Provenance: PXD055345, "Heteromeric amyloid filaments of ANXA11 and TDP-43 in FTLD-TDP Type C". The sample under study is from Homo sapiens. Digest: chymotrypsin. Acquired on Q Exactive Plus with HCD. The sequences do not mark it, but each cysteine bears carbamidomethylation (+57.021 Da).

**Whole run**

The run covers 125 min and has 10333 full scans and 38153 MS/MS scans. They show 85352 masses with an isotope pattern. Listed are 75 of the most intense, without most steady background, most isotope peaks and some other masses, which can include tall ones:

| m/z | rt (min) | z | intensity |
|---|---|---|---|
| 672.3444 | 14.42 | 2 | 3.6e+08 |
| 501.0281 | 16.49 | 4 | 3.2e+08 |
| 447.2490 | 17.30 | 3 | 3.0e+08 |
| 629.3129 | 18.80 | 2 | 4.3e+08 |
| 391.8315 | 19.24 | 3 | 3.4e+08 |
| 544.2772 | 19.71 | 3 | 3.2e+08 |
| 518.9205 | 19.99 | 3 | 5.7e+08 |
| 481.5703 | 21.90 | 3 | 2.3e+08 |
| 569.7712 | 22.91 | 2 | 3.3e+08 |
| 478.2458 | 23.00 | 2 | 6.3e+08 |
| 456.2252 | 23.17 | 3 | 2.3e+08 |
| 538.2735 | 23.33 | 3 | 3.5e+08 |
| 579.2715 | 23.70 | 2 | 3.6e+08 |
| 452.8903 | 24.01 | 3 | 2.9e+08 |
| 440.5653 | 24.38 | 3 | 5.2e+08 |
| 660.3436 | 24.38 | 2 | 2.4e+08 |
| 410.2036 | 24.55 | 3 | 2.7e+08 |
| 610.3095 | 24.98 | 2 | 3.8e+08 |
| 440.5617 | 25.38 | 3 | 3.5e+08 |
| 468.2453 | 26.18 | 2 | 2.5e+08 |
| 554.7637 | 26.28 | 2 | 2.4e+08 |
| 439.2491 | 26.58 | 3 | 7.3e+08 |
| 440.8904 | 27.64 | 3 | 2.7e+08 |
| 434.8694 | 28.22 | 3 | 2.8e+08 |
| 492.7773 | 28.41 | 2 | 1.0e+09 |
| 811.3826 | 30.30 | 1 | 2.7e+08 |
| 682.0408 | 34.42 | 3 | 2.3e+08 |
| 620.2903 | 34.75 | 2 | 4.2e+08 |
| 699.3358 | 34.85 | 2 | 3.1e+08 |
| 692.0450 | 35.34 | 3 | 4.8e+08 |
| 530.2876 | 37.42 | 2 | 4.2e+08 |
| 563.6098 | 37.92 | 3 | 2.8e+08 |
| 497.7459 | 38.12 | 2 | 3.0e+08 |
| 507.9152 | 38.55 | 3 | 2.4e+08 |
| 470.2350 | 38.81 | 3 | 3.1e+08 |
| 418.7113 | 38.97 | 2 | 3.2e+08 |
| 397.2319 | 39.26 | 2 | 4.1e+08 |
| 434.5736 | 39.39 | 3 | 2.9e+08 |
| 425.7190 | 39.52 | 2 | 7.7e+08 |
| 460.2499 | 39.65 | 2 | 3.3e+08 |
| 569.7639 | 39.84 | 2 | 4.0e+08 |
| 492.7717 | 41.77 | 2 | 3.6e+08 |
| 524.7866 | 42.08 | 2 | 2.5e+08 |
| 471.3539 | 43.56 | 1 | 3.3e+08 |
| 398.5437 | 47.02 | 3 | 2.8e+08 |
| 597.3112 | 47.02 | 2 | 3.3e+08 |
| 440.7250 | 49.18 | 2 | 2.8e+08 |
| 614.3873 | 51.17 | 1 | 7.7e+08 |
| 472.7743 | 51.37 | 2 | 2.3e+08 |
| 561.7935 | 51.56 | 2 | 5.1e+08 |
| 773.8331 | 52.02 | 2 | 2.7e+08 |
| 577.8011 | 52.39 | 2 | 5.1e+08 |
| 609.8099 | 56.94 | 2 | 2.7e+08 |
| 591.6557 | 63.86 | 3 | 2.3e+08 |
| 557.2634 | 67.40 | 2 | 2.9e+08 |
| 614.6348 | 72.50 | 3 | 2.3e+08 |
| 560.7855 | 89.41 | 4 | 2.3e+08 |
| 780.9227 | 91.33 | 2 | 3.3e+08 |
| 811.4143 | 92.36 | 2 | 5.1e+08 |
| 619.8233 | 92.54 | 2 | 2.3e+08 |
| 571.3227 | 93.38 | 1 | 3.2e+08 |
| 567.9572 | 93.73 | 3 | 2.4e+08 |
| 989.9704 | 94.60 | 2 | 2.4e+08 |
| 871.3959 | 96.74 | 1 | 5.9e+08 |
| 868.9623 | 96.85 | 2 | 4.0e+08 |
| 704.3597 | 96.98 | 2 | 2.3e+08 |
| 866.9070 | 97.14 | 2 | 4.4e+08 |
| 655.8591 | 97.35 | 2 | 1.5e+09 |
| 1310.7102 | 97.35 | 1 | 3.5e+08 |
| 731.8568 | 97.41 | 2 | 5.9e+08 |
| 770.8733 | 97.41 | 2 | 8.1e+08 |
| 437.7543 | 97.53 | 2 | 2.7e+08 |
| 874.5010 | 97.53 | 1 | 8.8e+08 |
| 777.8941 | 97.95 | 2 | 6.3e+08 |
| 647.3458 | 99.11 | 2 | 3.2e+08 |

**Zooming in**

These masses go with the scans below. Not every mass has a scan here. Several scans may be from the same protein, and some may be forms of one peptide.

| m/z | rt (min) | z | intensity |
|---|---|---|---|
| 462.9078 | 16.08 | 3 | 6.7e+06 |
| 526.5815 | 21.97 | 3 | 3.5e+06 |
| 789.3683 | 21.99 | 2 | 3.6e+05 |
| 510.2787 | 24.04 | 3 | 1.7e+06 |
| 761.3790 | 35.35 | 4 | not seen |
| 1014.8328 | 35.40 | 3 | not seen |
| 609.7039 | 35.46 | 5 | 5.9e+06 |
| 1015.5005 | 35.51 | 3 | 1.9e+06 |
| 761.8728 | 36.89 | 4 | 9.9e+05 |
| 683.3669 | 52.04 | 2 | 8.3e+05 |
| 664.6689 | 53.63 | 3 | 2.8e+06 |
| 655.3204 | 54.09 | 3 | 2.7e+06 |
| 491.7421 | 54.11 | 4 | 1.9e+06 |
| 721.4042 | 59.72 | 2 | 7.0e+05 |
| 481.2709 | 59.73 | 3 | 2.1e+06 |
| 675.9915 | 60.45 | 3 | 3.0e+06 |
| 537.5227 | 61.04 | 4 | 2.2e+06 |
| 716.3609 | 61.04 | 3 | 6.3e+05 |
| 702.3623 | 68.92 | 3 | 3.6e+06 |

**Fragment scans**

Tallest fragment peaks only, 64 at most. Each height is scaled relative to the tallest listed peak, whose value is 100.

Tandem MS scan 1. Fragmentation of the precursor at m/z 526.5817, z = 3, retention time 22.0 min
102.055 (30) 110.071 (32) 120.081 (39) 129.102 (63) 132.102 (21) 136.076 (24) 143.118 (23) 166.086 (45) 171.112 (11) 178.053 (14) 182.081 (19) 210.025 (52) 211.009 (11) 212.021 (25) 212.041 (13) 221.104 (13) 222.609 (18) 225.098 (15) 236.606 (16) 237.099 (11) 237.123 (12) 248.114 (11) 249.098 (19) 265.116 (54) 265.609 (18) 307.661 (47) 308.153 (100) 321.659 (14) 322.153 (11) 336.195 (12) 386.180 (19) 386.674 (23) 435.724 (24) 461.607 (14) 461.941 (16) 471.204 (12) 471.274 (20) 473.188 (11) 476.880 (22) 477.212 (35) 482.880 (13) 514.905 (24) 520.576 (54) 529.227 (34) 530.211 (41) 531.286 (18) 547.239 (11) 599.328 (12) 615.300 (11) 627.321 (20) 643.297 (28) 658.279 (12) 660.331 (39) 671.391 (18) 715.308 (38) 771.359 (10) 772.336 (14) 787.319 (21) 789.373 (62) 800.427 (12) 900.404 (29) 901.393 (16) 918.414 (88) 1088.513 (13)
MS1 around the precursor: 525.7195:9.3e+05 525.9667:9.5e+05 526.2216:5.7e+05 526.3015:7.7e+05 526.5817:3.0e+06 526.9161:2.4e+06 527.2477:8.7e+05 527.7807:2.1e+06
Top hit: QHSHGIEEERQDL (0.99)
Matched peaks:
  132.10 y1
  531.29 y4
  1088.51 y9
  547.24 b5
  660.33 b6
  789.37 b7
  918.41 b8
  248.11 b2-H2O
  249.10 b2-NH3
  473.19 b4-NH3
  236.61 b4-H2O 2+
  237.10 b4-NH3 2+
  529.23 b5-H2O
  530.21 b5-NH3
  265.12 b5-H2O 2+
  265.61 b5-NH3 2+
  643.30 b6-NH3
  321.66 b6-H2O 2+
  322.15 b6-NH3 2+
  771.36 b7-H2O
  772.34 b7-NH3
  386.18 b7-H2O 2+
  386.67 b7-NH3 2+
  900.40 b8-H2O
  901.39 b8-NH3
  715.31 b12-NH3 2+
  520.58 prec-H2O 3+
  143.12 internal-GI-CO
  171.11 internal-GI
  225.10 internal-HS
  102.06 E immonium
  110.07 H immonium

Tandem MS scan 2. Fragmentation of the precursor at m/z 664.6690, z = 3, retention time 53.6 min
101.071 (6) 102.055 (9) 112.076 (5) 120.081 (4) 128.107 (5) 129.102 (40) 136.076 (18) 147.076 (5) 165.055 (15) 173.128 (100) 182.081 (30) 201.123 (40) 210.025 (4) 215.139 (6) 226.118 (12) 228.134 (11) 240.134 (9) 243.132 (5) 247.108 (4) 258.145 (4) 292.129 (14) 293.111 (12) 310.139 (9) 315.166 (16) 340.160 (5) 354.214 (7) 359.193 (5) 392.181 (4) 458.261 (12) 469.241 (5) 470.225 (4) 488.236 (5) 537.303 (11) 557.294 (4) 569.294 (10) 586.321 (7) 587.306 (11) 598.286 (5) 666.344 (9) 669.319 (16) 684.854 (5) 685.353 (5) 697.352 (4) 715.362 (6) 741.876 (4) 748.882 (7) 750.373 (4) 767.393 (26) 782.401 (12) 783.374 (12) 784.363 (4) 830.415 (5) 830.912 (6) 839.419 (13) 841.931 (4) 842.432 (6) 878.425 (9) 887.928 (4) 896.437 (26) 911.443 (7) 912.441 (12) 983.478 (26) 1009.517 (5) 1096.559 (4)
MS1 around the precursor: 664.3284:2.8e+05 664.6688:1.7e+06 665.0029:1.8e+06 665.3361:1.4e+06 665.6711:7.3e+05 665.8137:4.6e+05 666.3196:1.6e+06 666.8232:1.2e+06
Top hit: SINPQKDEALETEKVQY (0.99)
Matched peaks:
  182.08 y1
  310.14 y2
  537.30 y4
  666.34 y5
  767.39 y6
  896.44 y7
  1009.52 y8
  839.42 y14 2+
  201.12 b2
  315.17 b3
  912.44 b8
  983.48 b9
  1096.56 b10
  841.93 b15 2+
  292.13 y2-H2O
  293.11 y2-NH3
  392.18 y3-NH3
  750.37 y6-NH3
  878.43 y7-H2O
  830.42 y14-H2O 2+
  830.91 y14-NH3 2+
  887.93 y15-NH3 2+
  173.13 a2
  215.14 internal-LE-CO
  226.12 internal-PQ
  228.13 internal-IN
  240.13 internal-EK-H2O
  243.13 internal-LE
  258.15 internal-EK
  340.16 internal-NPQ
  354.21 internal-PQK
  359.19 internal-TEK
  458.26 internal-TEKV
  469.24 internal-PQKD
  488.24 internal-ETEK
  598.29 internal-PQKDE
  669.32 internal-PQKDEA
  101.07 Q immonium
  102.06 E immonium
  136.08 Y immonium
  842.43 b15 2+ 13C

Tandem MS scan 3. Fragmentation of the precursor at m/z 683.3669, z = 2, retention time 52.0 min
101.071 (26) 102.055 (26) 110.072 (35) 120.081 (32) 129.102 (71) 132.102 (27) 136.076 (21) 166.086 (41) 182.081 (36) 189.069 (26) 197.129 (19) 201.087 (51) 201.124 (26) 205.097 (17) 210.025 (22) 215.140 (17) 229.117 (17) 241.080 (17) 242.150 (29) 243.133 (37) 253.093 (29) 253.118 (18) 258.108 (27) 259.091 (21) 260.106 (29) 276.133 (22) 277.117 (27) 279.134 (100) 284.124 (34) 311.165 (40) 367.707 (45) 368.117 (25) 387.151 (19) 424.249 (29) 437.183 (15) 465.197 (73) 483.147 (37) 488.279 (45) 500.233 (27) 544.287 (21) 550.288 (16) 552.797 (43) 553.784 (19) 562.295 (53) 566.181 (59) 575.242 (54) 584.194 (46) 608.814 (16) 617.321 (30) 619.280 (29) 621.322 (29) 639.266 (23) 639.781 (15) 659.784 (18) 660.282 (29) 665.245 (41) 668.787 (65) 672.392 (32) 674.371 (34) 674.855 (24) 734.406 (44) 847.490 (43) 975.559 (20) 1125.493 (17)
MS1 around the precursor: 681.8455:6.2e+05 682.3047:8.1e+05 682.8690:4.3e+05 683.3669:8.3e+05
Top hit: QRQHALLQEEL via the M+1 peak (0.99)
Matched peaks:
  132.10 y1
  550.29 b4
  621.32 b5
  311.17 b5 2+
  734.41 b6
  367.71 b6 2+
  847.49 b7
  424.25 b7 2+
  488.28 b8 2+
  552.80 b9 2+
  617.32 b10 2+
  243.13 y2-H2O
  500.23 y4-H2O
  544.29 b9-NH3 2+
  608.81 b10-NH3 2+
  101.07 a1
  387.15 internal-QEE
  102.06 E immonium
  110.07 H immonium

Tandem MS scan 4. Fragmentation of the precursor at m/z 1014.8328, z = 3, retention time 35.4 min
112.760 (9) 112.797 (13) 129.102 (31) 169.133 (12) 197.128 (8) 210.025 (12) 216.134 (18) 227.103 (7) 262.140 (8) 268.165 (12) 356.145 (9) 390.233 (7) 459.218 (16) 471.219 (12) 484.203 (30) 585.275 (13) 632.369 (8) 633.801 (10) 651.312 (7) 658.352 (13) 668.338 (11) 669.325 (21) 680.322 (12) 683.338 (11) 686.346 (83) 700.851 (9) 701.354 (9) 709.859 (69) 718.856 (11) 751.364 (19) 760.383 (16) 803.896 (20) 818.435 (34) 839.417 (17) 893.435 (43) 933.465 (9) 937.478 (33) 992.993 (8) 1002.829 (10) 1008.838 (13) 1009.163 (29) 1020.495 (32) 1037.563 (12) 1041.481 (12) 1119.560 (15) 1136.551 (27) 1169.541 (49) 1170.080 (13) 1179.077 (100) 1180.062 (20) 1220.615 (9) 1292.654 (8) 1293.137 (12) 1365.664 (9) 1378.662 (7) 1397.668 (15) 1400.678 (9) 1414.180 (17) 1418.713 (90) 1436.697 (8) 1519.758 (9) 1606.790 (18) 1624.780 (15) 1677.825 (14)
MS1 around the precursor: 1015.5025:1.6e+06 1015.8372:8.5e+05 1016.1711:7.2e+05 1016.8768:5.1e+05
Top hit: SKAGDNIPEEQPVASTPTTVSDGENKKDK (0.99)
Matched peaks:
  262.14 y2
  390.23 y3
  632.37 y5
  818.44 y7
  933.47 y8
  1020.50 y9
  1119.56 y10
  1220.62 y11
  1418.71 y13
  709.86 y13 2+
  1519.76 y14
  760.38 y14 2+
  1606.79 y15
  803.90 y15 2+
  1677.83 y16
  839.42 y16 2+
  937.48 y18 2+
  1179.08 y22 2+
  1378.66 y26 2+
  1414.18 y27 2+
  216.13 b2
  459.22 b5
  686.35 b7
  1041.48 b10
  1169.54 b11
  585.28 b11 2+
  633.80 b12 2+
  1365.66 b13
  683.34 b13 2+
  1436.70 b14
  718.86 b14 2+
  1624.78 b16
  129.10 y1-H2O
  700.85 y13-H2O 2+
  992.99 y19-NH3 2+
  1170.08 y22-H2O 2+
  668.34 b7-H2O
  669.33 b7-NH3
  658.35 a7
  1008.84 prec-H2O 3+
  1009.16 prec-NH3 3+
  169.13 internal-PV-CO
  197.13 internal-PV
  227.10 internal-PE
  268.17 internal-PVA
  356.15 internal-PEE
  484.20 internal-PEEQ
  680.32 internal-PEEQPV
  701.35 y13-H2O 2+ 13C

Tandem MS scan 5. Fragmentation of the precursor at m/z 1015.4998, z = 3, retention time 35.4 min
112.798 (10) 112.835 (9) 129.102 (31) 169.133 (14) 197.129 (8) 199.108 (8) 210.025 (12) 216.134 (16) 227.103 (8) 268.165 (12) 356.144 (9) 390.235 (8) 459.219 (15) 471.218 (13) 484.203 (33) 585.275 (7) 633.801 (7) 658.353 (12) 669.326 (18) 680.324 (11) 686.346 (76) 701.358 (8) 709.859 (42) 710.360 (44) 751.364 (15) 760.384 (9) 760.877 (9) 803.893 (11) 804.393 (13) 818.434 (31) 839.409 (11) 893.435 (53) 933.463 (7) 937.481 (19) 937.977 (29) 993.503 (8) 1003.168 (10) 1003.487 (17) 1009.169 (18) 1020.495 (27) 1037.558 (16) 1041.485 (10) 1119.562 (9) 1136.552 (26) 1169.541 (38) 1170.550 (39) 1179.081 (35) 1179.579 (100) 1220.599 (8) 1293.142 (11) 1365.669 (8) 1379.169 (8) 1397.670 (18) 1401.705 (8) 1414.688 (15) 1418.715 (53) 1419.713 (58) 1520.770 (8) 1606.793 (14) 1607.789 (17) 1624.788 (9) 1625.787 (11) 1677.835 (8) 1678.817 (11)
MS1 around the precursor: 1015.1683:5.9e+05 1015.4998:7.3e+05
Top hit: SKAGDNIPEEQPVASTPTTVSDGENKKDK via the M+2 peak (0.99)
Matched peaks:
  390.24 y3
  818.43 y7
  933.46 y8
  1020.50 y9
  1119.56 y10
  1220.60 y11
  1418.72 y13
  709.86 y13 2+
  760.38 y14 2+
  1606.79 y15
  803.89 y15 2+
  1677.84 y16
  839.41 y16 2+
  937.48 y18 2+
  1179.08 y22 2+
  216.13 b2
  459.22 b5
  686.35 b7
  1041.49 b10
  1169.54 b11
  585.28 b11 2+
  633.80 b12 2+
  1365.67 b13
  1624.79 b16
  129.10 y1-H2O
  1170.55 y22-NH3 2+
  199.11 b2-NH3
  669.33 b7-NH3
  658.35 a7
  1009.17 prec-NH3 3+
  169.13 internal-PV-CO
  197.13 internal-PV
  227.10 internal-PE
  268.17 internal-PVA
  356.14 internal-PEE
  484.20 internal-PEEQ
  680.32 internal-PEEQPV
  710.36 y13 2+ 13C
  804.39 y15 2+ 13C
  937.98 y18 2+ 13C
  1179.58 y22 2+ 13C
  1419.71 y13 13C
  1607.79 y15 13C
  1625.79 b16 13C

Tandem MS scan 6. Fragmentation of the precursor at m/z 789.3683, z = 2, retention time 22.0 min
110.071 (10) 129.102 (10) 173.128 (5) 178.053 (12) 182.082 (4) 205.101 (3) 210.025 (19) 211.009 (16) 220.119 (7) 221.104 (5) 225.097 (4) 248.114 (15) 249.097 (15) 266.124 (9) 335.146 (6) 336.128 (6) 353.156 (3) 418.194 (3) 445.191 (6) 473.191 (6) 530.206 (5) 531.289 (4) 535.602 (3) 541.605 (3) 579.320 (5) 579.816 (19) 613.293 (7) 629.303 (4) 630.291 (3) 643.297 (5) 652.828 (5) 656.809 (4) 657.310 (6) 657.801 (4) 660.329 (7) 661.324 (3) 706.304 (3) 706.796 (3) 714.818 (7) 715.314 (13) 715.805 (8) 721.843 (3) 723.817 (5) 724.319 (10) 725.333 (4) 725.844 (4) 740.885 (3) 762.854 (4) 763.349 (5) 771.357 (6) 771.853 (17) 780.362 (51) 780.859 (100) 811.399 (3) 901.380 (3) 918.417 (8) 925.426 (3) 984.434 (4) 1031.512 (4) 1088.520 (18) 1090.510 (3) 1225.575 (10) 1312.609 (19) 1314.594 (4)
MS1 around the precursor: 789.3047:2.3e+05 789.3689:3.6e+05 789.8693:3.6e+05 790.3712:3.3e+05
The same neutral mass as scan 1, at another charge and at about the same time. Shared peaks include that scan's b6, b8, y4 and y9.
Top hit: QHSHGIEEERQDL (0.99)
Matched peaks:
  531.29 y4
  1031.51 y8
  1088.52 y9
  1225.58 y10
  613.29 y10 2+
  1312.61 y11
  656.81 y11 2+
  725.33 y12 2+
  266.12 b2
  353.16 b3
  660.33 b6
  918.42 b8
  723.82 b12 2+
  248.11 b2-H2O
  249.10 b2-NH3
  335.15 b3-H2O
  336.13 b3-NH3
  473.19 b4-NH3
  530.21 b5-NH3
  643.30 b6-NH3
  771.36 b7-H2O
  901.38 b8-NH3
  1314.59 b11-NH3
  657.31 b11-H2O 2+
  657.80 b11-NH3 2+
  714.82 b12-H2O 2+
  715.31 b12-NH3 2+
  780.36 prec-H2O 2+
  780.86 prec-NH3 2+
  225.10 internal-HS
  110.07 H immonium

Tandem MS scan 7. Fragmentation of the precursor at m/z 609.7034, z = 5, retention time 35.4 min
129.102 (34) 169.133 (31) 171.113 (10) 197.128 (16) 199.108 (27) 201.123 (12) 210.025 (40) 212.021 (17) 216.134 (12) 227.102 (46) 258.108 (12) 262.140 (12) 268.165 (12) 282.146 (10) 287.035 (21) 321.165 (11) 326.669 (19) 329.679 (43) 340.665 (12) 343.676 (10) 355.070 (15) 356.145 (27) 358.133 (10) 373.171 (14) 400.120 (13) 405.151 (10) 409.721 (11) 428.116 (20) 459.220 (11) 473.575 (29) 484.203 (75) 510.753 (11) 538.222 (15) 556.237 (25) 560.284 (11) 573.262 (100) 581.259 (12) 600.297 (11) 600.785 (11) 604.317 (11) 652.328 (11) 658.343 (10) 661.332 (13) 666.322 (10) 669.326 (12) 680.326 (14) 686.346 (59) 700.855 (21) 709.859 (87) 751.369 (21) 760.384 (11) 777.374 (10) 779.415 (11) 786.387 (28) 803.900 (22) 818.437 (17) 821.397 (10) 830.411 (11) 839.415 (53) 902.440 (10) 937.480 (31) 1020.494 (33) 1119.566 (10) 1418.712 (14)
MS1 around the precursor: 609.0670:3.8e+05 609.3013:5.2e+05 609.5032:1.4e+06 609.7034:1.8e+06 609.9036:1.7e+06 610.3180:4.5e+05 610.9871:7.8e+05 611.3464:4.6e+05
Top hit: SKAGDNIPEEQPVASTPTTVSDGENKKDK via the M+2 peak (0.98)
Matched peaks:
  262.14 y2
  818.44 y7
  409.72 y7 2+
  1020.49 y9
  510.75 y9 2+
  1119.57 y10
  560.28 y10 2+
  661.33 y12 2+
  1418.71 y13
  709.86 y13 2+
  473.58 y13 3+
  760.38 y14 2+
  803.90 y15 2+
  839.42 y16 2+
  937.48 y18 2+
  786.39 y22 3+
  216.13 b2
  459.22 b5
  573.26 b6
  686.35 b7
  343.68 b7 2+
  129.10 y1-H2O
  652.33 y12-H2O 2+
  700.86 y13-H2O 2+
  830.41 y16-H2O 2+
  199.11 b2-NH3
  556.24 b6-NH3
  669.33 b7-NH3
  169.13 internal-PV-CO
  171.11 internal-VA
  197.13 internal-PV
  201.12 internal-TV
  227.10 internal-PE
  258.11 internal-EQ
  268.17 internal-PVA
  356.15 internal-PEE
  358.13 internal-AGDN
  484.20 internal-PEEQ
  581.26 internal-PEEQP
  680.33 internal-PEEQPV

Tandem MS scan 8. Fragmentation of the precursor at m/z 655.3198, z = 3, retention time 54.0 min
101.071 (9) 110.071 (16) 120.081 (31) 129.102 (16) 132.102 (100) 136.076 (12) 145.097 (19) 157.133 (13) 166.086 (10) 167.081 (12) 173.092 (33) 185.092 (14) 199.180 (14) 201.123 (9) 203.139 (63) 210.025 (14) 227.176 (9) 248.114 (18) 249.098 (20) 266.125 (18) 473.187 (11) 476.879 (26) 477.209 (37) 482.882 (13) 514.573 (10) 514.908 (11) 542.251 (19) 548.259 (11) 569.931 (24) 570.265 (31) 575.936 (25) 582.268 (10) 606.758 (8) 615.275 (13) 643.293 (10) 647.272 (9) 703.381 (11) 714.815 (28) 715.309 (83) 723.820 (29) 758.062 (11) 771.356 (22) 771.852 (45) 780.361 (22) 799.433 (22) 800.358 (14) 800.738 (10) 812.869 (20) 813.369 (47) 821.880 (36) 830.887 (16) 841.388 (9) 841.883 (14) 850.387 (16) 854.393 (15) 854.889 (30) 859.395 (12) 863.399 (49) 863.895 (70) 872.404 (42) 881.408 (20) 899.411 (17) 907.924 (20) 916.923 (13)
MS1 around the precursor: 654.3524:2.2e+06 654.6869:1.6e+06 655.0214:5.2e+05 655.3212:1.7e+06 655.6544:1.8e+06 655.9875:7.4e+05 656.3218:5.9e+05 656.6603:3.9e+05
Top hit: QHSHGIEEERQDLTTAL (0.90)
Matched peaks:
  132.10 y1
  203.14 y2
  266.13 b2
  723.82 b12 2+
  780.36 b13 2+
  830.89 b14 2+
  881.41 b15 2+
  916.92 b16 2+
  248.11 b2-H2O
  249.10 b2-NH3
  473.19 b4-NH3
  643.29 b6-NH3
  771.36 b7-H2O
  714.82 b12-H2O 2+
  715.31 b12-NH3 2+
  771.85 b13-NH3 2+
  821.88 b14-H2O 2+
  872.40 b15-H2O 2+
  907.92 b16-H2O 2+
  101.07 a1
  145.10 internal-TA-CO
  173.09 internal-TA
  110.07 H immonium

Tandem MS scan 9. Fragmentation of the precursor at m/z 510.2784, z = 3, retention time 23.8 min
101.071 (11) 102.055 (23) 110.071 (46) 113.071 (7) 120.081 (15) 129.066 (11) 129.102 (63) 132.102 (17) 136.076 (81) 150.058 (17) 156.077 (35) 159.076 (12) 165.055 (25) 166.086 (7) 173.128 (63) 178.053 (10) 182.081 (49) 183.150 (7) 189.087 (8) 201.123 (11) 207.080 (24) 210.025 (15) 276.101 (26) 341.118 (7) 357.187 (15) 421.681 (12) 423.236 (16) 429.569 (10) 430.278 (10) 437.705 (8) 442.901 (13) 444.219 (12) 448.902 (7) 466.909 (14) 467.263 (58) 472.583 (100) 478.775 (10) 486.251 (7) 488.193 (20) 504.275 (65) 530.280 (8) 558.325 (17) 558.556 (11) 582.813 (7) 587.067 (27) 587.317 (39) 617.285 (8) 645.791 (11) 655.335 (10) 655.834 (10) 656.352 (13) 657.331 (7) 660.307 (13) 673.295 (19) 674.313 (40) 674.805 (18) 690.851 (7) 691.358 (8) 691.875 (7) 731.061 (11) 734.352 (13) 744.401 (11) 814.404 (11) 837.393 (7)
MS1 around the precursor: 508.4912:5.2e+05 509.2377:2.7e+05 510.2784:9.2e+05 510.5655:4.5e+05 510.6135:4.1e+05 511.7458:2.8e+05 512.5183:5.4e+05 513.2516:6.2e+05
Top hit: EARLRESEQARAL (0.90)
Matched peaks:
  132.10 y1
  430.28 y4
  530.28 y9 2+
  467.26 y12 3+
  357.19 b3
  486.25 b8 2+
  656.35 y11-NH3 2+
  691.88 y12-NH3 2+
  655.34 b11-NH3 2+
  690.85 b12-NH3 2+
  102.06 a1
  504.28 prec-H2O 3+
  101.07 Q immonium
  655.83 b11-NH3 2+ 13C
  691.36 b12-NH3 2+ 13C

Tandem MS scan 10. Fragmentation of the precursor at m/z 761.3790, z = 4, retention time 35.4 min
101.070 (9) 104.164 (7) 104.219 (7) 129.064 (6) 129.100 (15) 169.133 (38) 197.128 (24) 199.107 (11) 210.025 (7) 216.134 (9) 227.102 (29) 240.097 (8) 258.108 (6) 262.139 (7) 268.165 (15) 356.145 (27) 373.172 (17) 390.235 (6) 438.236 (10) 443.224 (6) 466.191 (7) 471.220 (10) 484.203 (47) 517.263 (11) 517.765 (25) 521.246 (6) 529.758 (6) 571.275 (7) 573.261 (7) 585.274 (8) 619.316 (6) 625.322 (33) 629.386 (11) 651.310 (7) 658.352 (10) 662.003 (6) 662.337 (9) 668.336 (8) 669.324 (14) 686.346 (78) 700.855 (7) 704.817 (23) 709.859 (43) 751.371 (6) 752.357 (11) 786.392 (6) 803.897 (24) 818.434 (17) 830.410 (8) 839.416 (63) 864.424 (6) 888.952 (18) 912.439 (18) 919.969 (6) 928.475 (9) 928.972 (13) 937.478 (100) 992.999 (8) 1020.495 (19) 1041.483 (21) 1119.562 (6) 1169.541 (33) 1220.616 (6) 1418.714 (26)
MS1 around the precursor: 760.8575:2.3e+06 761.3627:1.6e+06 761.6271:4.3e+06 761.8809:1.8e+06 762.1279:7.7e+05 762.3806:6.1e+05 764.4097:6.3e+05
Same neutral mass as scan 4, at another charge and at about the same time. The peaks in common include scan 4's y9, y10, y11, y13, y13 2+, y15 2+, y16 2+ and y18 2+.
Top hit: SKAGDNIPEEQPVASTPTTVSDGENKKDK (0.99)
Matched peaks:
  262.14 y2
  390.24 y3
  818.43 y7
  1020.50 y9
  1119.56 y10
  1220.62 y11
  1418.71 y13
  709.86 y13 2+
  803.90 y15 2+
  839.42 y16 2+
  888.95 y17 2+
  937.48 y18 2+
  625.32 y18 3+
  786.39 y22 3+
  216.13 b2
  573.26 b6
  686.35 b7
  912.44 b9
  1041.48 b10
  521.25 b10 2+
  1169.54 b11
  585.27 b11 2+
  129.10 y1-H2O
  700.86 y13-H2O 2+
  751.37 y14-H2O 2+
  830.41 y16-H2O 2+
  928.48 y18-H2O 2+
  928.97 y18-NH3 2+
  993.00 y19-NH3 2+
  199.11 b2-NH3
  668.34 b7-H2O
  669.32 b7-NH3
  658.35 a7
  129.06 internal-AG
  169.13 internal-PV-CO
  197.13 internal-PV
  227.10 internal-PE
  240.10 internal-EQ-H2O
  258.11 internal-EQ
  268.17 internal-PVA
  356.15 internal-PEE
  484.20 internal-PEEQ
  101.07 Q immonium

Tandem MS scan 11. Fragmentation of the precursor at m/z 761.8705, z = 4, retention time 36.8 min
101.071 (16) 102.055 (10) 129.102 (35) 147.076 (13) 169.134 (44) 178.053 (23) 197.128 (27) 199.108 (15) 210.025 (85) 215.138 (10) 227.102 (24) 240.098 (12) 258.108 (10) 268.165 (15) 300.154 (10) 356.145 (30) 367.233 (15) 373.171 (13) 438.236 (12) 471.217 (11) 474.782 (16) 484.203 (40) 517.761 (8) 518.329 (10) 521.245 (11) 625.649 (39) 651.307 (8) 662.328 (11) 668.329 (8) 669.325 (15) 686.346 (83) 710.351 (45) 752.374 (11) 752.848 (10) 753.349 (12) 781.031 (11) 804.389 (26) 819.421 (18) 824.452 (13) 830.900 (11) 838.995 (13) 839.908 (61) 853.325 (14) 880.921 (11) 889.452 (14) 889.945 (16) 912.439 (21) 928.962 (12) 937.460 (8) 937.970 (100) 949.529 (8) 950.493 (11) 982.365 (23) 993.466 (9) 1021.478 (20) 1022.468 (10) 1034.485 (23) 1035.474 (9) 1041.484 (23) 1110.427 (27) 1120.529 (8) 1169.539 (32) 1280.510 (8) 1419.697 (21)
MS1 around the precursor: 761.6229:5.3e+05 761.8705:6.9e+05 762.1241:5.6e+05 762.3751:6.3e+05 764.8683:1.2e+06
Top hit: SKAGDNIPEEQPVASTPTTVSDGEN(deam)KKDK via the M+1 peak (0.90)
Matched peaks:
  518.33 y4
  819.42 y7
  1021.48 y9
  1419.70 y13
  710.35 y13 2+
  804.39 y15 2+
  839.91 y16 2+
  937.97 y18 2+
  625.65 y18 3+
  668.33 y19 3+
  686.35 b7
  912.44 b9
  1041.48 b10
  521.25 b10 2+
  1169.54 b11
  129.10 y1-H2O
  830.90 y16-H2O 2+
  880.92 y17-NH3 2+
  928.96 y18-H2O 2+
  199.11 b2-NH3
  669.33 b7-NH3
  169.13 internal-PV-CO
  197.13 internal-PV
  227.10 internal-PE
  240.10 internal-EQ-H2O
  258.11 internal-EQ
  268.17 internal-PVA
  300.15 internal-TPT
  356.15 internal-PEE
  373.17 internal-EN(deam)K
  484.20 internal-PEEQ
  101.07 Q immonium
  102.06 E immonium

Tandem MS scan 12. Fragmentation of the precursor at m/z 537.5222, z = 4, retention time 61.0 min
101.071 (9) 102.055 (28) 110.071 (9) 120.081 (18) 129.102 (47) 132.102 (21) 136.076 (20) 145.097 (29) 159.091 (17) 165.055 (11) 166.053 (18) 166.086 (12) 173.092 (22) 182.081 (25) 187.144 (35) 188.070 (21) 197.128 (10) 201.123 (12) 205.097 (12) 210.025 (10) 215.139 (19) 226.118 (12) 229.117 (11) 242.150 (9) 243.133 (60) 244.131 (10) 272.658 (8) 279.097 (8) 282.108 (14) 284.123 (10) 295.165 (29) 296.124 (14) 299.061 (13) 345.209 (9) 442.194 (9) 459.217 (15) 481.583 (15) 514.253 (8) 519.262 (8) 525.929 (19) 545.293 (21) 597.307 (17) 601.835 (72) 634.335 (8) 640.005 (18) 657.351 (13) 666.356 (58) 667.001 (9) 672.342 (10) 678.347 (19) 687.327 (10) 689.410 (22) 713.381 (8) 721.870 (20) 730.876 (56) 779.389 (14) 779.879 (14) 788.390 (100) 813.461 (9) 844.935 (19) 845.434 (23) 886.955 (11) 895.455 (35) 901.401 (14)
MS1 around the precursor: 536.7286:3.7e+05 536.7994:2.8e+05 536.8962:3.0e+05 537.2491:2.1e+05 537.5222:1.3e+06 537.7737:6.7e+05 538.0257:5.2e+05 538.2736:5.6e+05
Top hit: NDKTIDEELERDKRVTW (0.99)
Matched peaks:
  205.10 y1
  689.41 y5
  345.21 y5 2+
  545.29 y8 2+
  601.84 y9 2+
  666.36 y10 2+
  730.88 y11 2+
  788.39 y12 2+
  525.93 y12 3+
  844.94 y13 2+
  895.46 y14 2+
  597.31 y14 3+
  640.01 y15 3+
  678.35 y16 3+
  459.22 b4
  687.33 b6
  657.35 y10-H2O 2+
  721.87 y11-H2O 2+
  779.39 y12-H2O 2+
  779.88 y12-NH3 2+
  442.19 b4-NH3
  187.14 internal-TI-CO
  197.13 internal-TI-H2O
  201.12 internal-VT
  215.14 internal-TI
  229.12 internal-ID
  243.13 internal-EL
  244.13 internal-DK
  102.06 E immonium
  159.09 W immonium
  845.43 y13 2+ 13C

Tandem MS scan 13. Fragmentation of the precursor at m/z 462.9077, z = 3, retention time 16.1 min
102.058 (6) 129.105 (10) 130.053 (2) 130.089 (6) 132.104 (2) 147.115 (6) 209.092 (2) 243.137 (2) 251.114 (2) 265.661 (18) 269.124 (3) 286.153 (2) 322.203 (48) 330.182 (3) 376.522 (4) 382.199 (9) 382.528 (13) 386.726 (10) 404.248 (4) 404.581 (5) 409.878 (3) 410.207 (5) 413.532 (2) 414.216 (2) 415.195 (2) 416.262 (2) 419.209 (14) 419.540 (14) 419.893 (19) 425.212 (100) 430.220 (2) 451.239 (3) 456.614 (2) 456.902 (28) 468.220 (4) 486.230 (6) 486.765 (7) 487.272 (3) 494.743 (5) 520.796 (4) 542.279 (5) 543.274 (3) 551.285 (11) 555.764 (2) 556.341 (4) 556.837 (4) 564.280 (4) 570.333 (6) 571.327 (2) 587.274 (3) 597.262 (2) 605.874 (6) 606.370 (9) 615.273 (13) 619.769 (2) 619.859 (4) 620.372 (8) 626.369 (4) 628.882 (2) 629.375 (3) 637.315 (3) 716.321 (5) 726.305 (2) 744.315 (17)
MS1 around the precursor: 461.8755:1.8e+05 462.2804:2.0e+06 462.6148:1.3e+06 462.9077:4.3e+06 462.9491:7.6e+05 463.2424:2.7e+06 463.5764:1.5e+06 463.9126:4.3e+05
Top hit: EREAEEARRQL (0.99)
Matched peaks:
  416.26 y3
  322.20 y5 2+
  386.73 y6 2+
  486.77 y8 2+
  551.29 y9 2+
  419.89 y10 3+
  286.15 b2
  415.20 b3
  486.23 b4
  615.27 b5
  744.32 b6
  564.28 b9 2+
  243.14 y2-NH3
  626.37 y5-NH3
  542.28 y9-H2O 2+
  269.12 b2-NH3
  468.22 b4-H2O
  597.26 b5-H2O
  726.31 b6-H2O
  555.76 b9-NH3 2+
  587.27 a5
  716.32 a6
  456.90 prec-H2O 3+

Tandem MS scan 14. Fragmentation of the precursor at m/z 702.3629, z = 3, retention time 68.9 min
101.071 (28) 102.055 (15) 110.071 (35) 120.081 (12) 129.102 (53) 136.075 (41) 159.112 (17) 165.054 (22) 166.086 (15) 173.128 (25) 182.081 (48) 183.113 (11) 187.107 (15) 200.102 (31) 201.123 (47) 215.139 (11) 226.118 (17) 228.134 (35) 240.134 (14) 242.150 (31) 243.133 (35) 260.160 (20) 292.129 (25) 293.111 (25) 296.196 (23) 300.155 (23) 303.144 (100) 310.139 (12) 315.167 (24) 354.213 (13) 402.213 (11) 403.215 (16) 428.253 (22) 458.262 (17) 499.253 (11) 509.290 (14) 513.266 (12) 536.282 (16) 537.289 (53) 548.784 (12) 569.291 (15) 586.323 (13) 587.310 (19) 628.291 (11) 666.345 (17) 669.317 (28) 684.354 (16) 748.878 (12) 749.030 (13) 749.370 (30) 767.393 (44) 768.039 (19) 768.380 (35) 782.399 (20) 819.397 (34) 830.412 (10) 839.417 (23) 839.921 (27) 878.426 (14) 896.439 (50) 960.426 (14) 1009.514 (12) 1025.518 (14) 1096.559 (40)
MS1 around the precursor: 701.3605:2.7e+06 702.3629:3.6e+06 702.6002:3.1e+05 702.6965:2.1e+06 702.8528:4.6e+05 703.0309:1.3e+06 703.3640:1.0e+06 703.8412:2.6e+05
Against scan 2, this peptide measures about 113.08 Da heavier. Shared peaks include that scan's y1, y2, y5, y6, y7, y8 and y14 2+. Shifted by that mass: that scan's b3 to 428.25 (b4 here), b8 to 1025.52 (b9 here), b9 to 1096.56 (b10 here).
Top hit: LSINPQKDEALETEKVQY (0.99)
Matched peaks:
  182.08 y1
  310.14 y2
  666.35 y5
  767.39 y6
  896.44 y7
  1009.51 y8
  839.42 y14 2+
  201.12 b2
  428.25 b4
  1025.52 b9
  513.27 b9 2+
  1096.56 b10
  548.78 b10 2+
  292.13 y2-H2O
  293.11 y2-NH3
  878.43 y7-H2O
  830.41 y14-H2O 2+
  183.11 b2-H2O
  296.20 b3-H2O
  173.13 a2
  315.17 internal-SIN
  354.21 internal-PQK
  458.26 internal-TEKV
  669.32 internal-PQKDEA
  101.07 Q immonium
  102.06 E immonium
  136.08 Y immonium
  839.92 y14 2+ 13C

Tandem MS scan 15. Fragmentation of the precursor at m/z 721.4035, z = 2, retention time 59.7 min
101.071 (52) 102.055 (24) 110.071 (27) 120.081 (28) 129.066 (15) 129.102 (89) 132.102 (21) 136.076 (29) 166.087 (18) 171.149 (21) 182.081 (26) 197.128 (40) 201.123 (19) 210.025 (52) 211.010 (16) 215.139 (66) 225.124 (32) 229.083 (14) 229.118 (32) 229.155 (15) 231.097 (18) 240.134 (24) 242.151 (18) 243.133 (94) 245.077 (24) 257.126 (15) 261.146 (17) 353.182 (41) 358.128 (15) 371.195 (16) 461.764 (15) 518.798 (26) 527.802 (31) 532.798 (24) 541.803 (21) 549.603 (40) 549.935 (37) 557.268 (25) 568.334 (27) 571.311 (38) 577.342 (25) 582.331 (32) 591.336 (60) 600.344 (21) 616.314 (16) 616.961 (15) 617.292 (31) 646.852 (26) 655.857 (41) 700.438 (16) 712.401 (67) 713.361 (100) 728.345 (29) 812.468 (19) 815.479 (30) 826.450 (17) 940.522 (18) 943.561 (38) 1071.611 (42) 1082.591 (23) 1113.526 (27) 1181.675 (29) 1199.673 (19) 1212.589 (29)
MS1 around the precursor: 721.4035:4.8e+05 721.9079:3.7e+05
Top hit: ELQQKDRALVEL (0.99)
Matched peaks:
  132.10 y1
  261.15 y2
  700.44 y6
  943.56 y8
  1071.61 y9
  1199.67 y10
  600.34 y10 2+
  243.13 b2
  371.20 b3
  1082.59 b9
  541.80 b9 2+
  1181.68 b10
  591.34 b10 2+
  655.86 b11 2+
  527.80 y9-NH3 2+
  225.12 b2-H2O
  353.18 b3-H2O
  532.80 b9-H2O 2+
  582.33 b10-H2O 2+
  646.85 b11-H2O 2+
  102.06 a1
  215.14 a2
  712.40 prec-H2O 2+
  201.12 internal-VE-CO
  229.12 internal-VE
  242.15 internal-LQ
  257.13 internal-QQ
  101.07 Q immonium

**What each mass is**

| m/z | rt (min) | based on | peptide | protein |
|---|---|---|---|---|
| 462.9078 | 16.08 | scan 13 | EREAEEARRQL | ARHGEF2 |
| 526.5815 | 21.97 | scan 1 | QHSHGIEEERQDL | ARHGEF2 |
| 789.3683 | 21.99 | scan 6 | QHSHGIEEERQDL | ARHGEF2 |
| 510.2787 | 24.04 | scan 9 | EARLRESEQARAL | ARHGEF2 |
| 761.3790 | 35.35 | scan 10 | SKAGDNIPEEQPVASTPTTVSDGENKKDK | TMX2 |
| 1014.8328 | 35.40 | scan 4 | SKAGDNIPEEQPVASTPTTVSDGENKKDK | TMX2 |
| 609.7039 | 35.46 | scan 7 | SKAGDNIPEEQPVASTPTTVSDGENKKDK via the M+2 peak | TMX2 |
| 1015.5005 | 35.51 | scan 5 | SKAGDNIPEEQPVASTPTTVSDGENKKDK via the M+2 peak | TMX2 |
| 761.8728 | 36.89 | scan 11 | SKAGDNIPEEQPVASTPTTVSDGEN(deam)KKDK via the M+1 peak | TMX2 |
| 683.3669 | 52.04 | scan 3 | QRQHALLQEEL via the M+1 peak | ARHGEF2 |
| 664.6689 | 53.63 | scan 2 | SINPQKDEALETEKVQY | ACTR1B |
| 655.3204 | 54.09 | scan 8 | QHSHGIEEERQDLTTAL | ARHGEF2 |
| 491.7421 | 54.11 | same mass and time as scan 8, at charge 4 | QHSHGIEEERQDLTTAL | ARHGEF2 |
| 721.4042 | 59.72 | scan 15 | ELQQKDRALVEL | ARHGEF2 |
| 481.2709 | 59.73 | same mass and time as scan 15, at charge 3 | ELQQKDRALVEL | ARHGEF2 |
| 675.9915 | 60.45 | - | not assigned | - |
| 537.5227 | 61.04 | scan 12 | NDKTIDEELERDKRVTW | TMX2 |
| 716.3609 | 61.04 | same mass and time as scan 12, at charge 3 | NDKTIDEELERDKRVTW | TMX2 |
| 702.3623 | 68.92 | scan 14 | LSINPQKDEALETEKVQY | ACTR1B |

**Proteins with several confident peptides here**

- Scans 1, 3, 6, 8, 9, 13 and 15: 6 peptides of Rho guanine nucleotide exchange factor 2 (ARHGEF2, Q92974). These scans cover residues 403-419, 596-607, 808-818, 836-848 and 850-860 of its 986 residues.
- Scans 2 and 14: 2 peptides of Beta-centractin (ACTR1B, P42025). These scans cover residues 224-241 of its 376 residues.
- Scans 4, 5, 7, 10, 11 and 12: 2 peptides of Thioredoxin-related transmembrane protein 2 (TMX2, Q9Y320). These scans cover residues 142-158 and 268-296 of its 296 residues.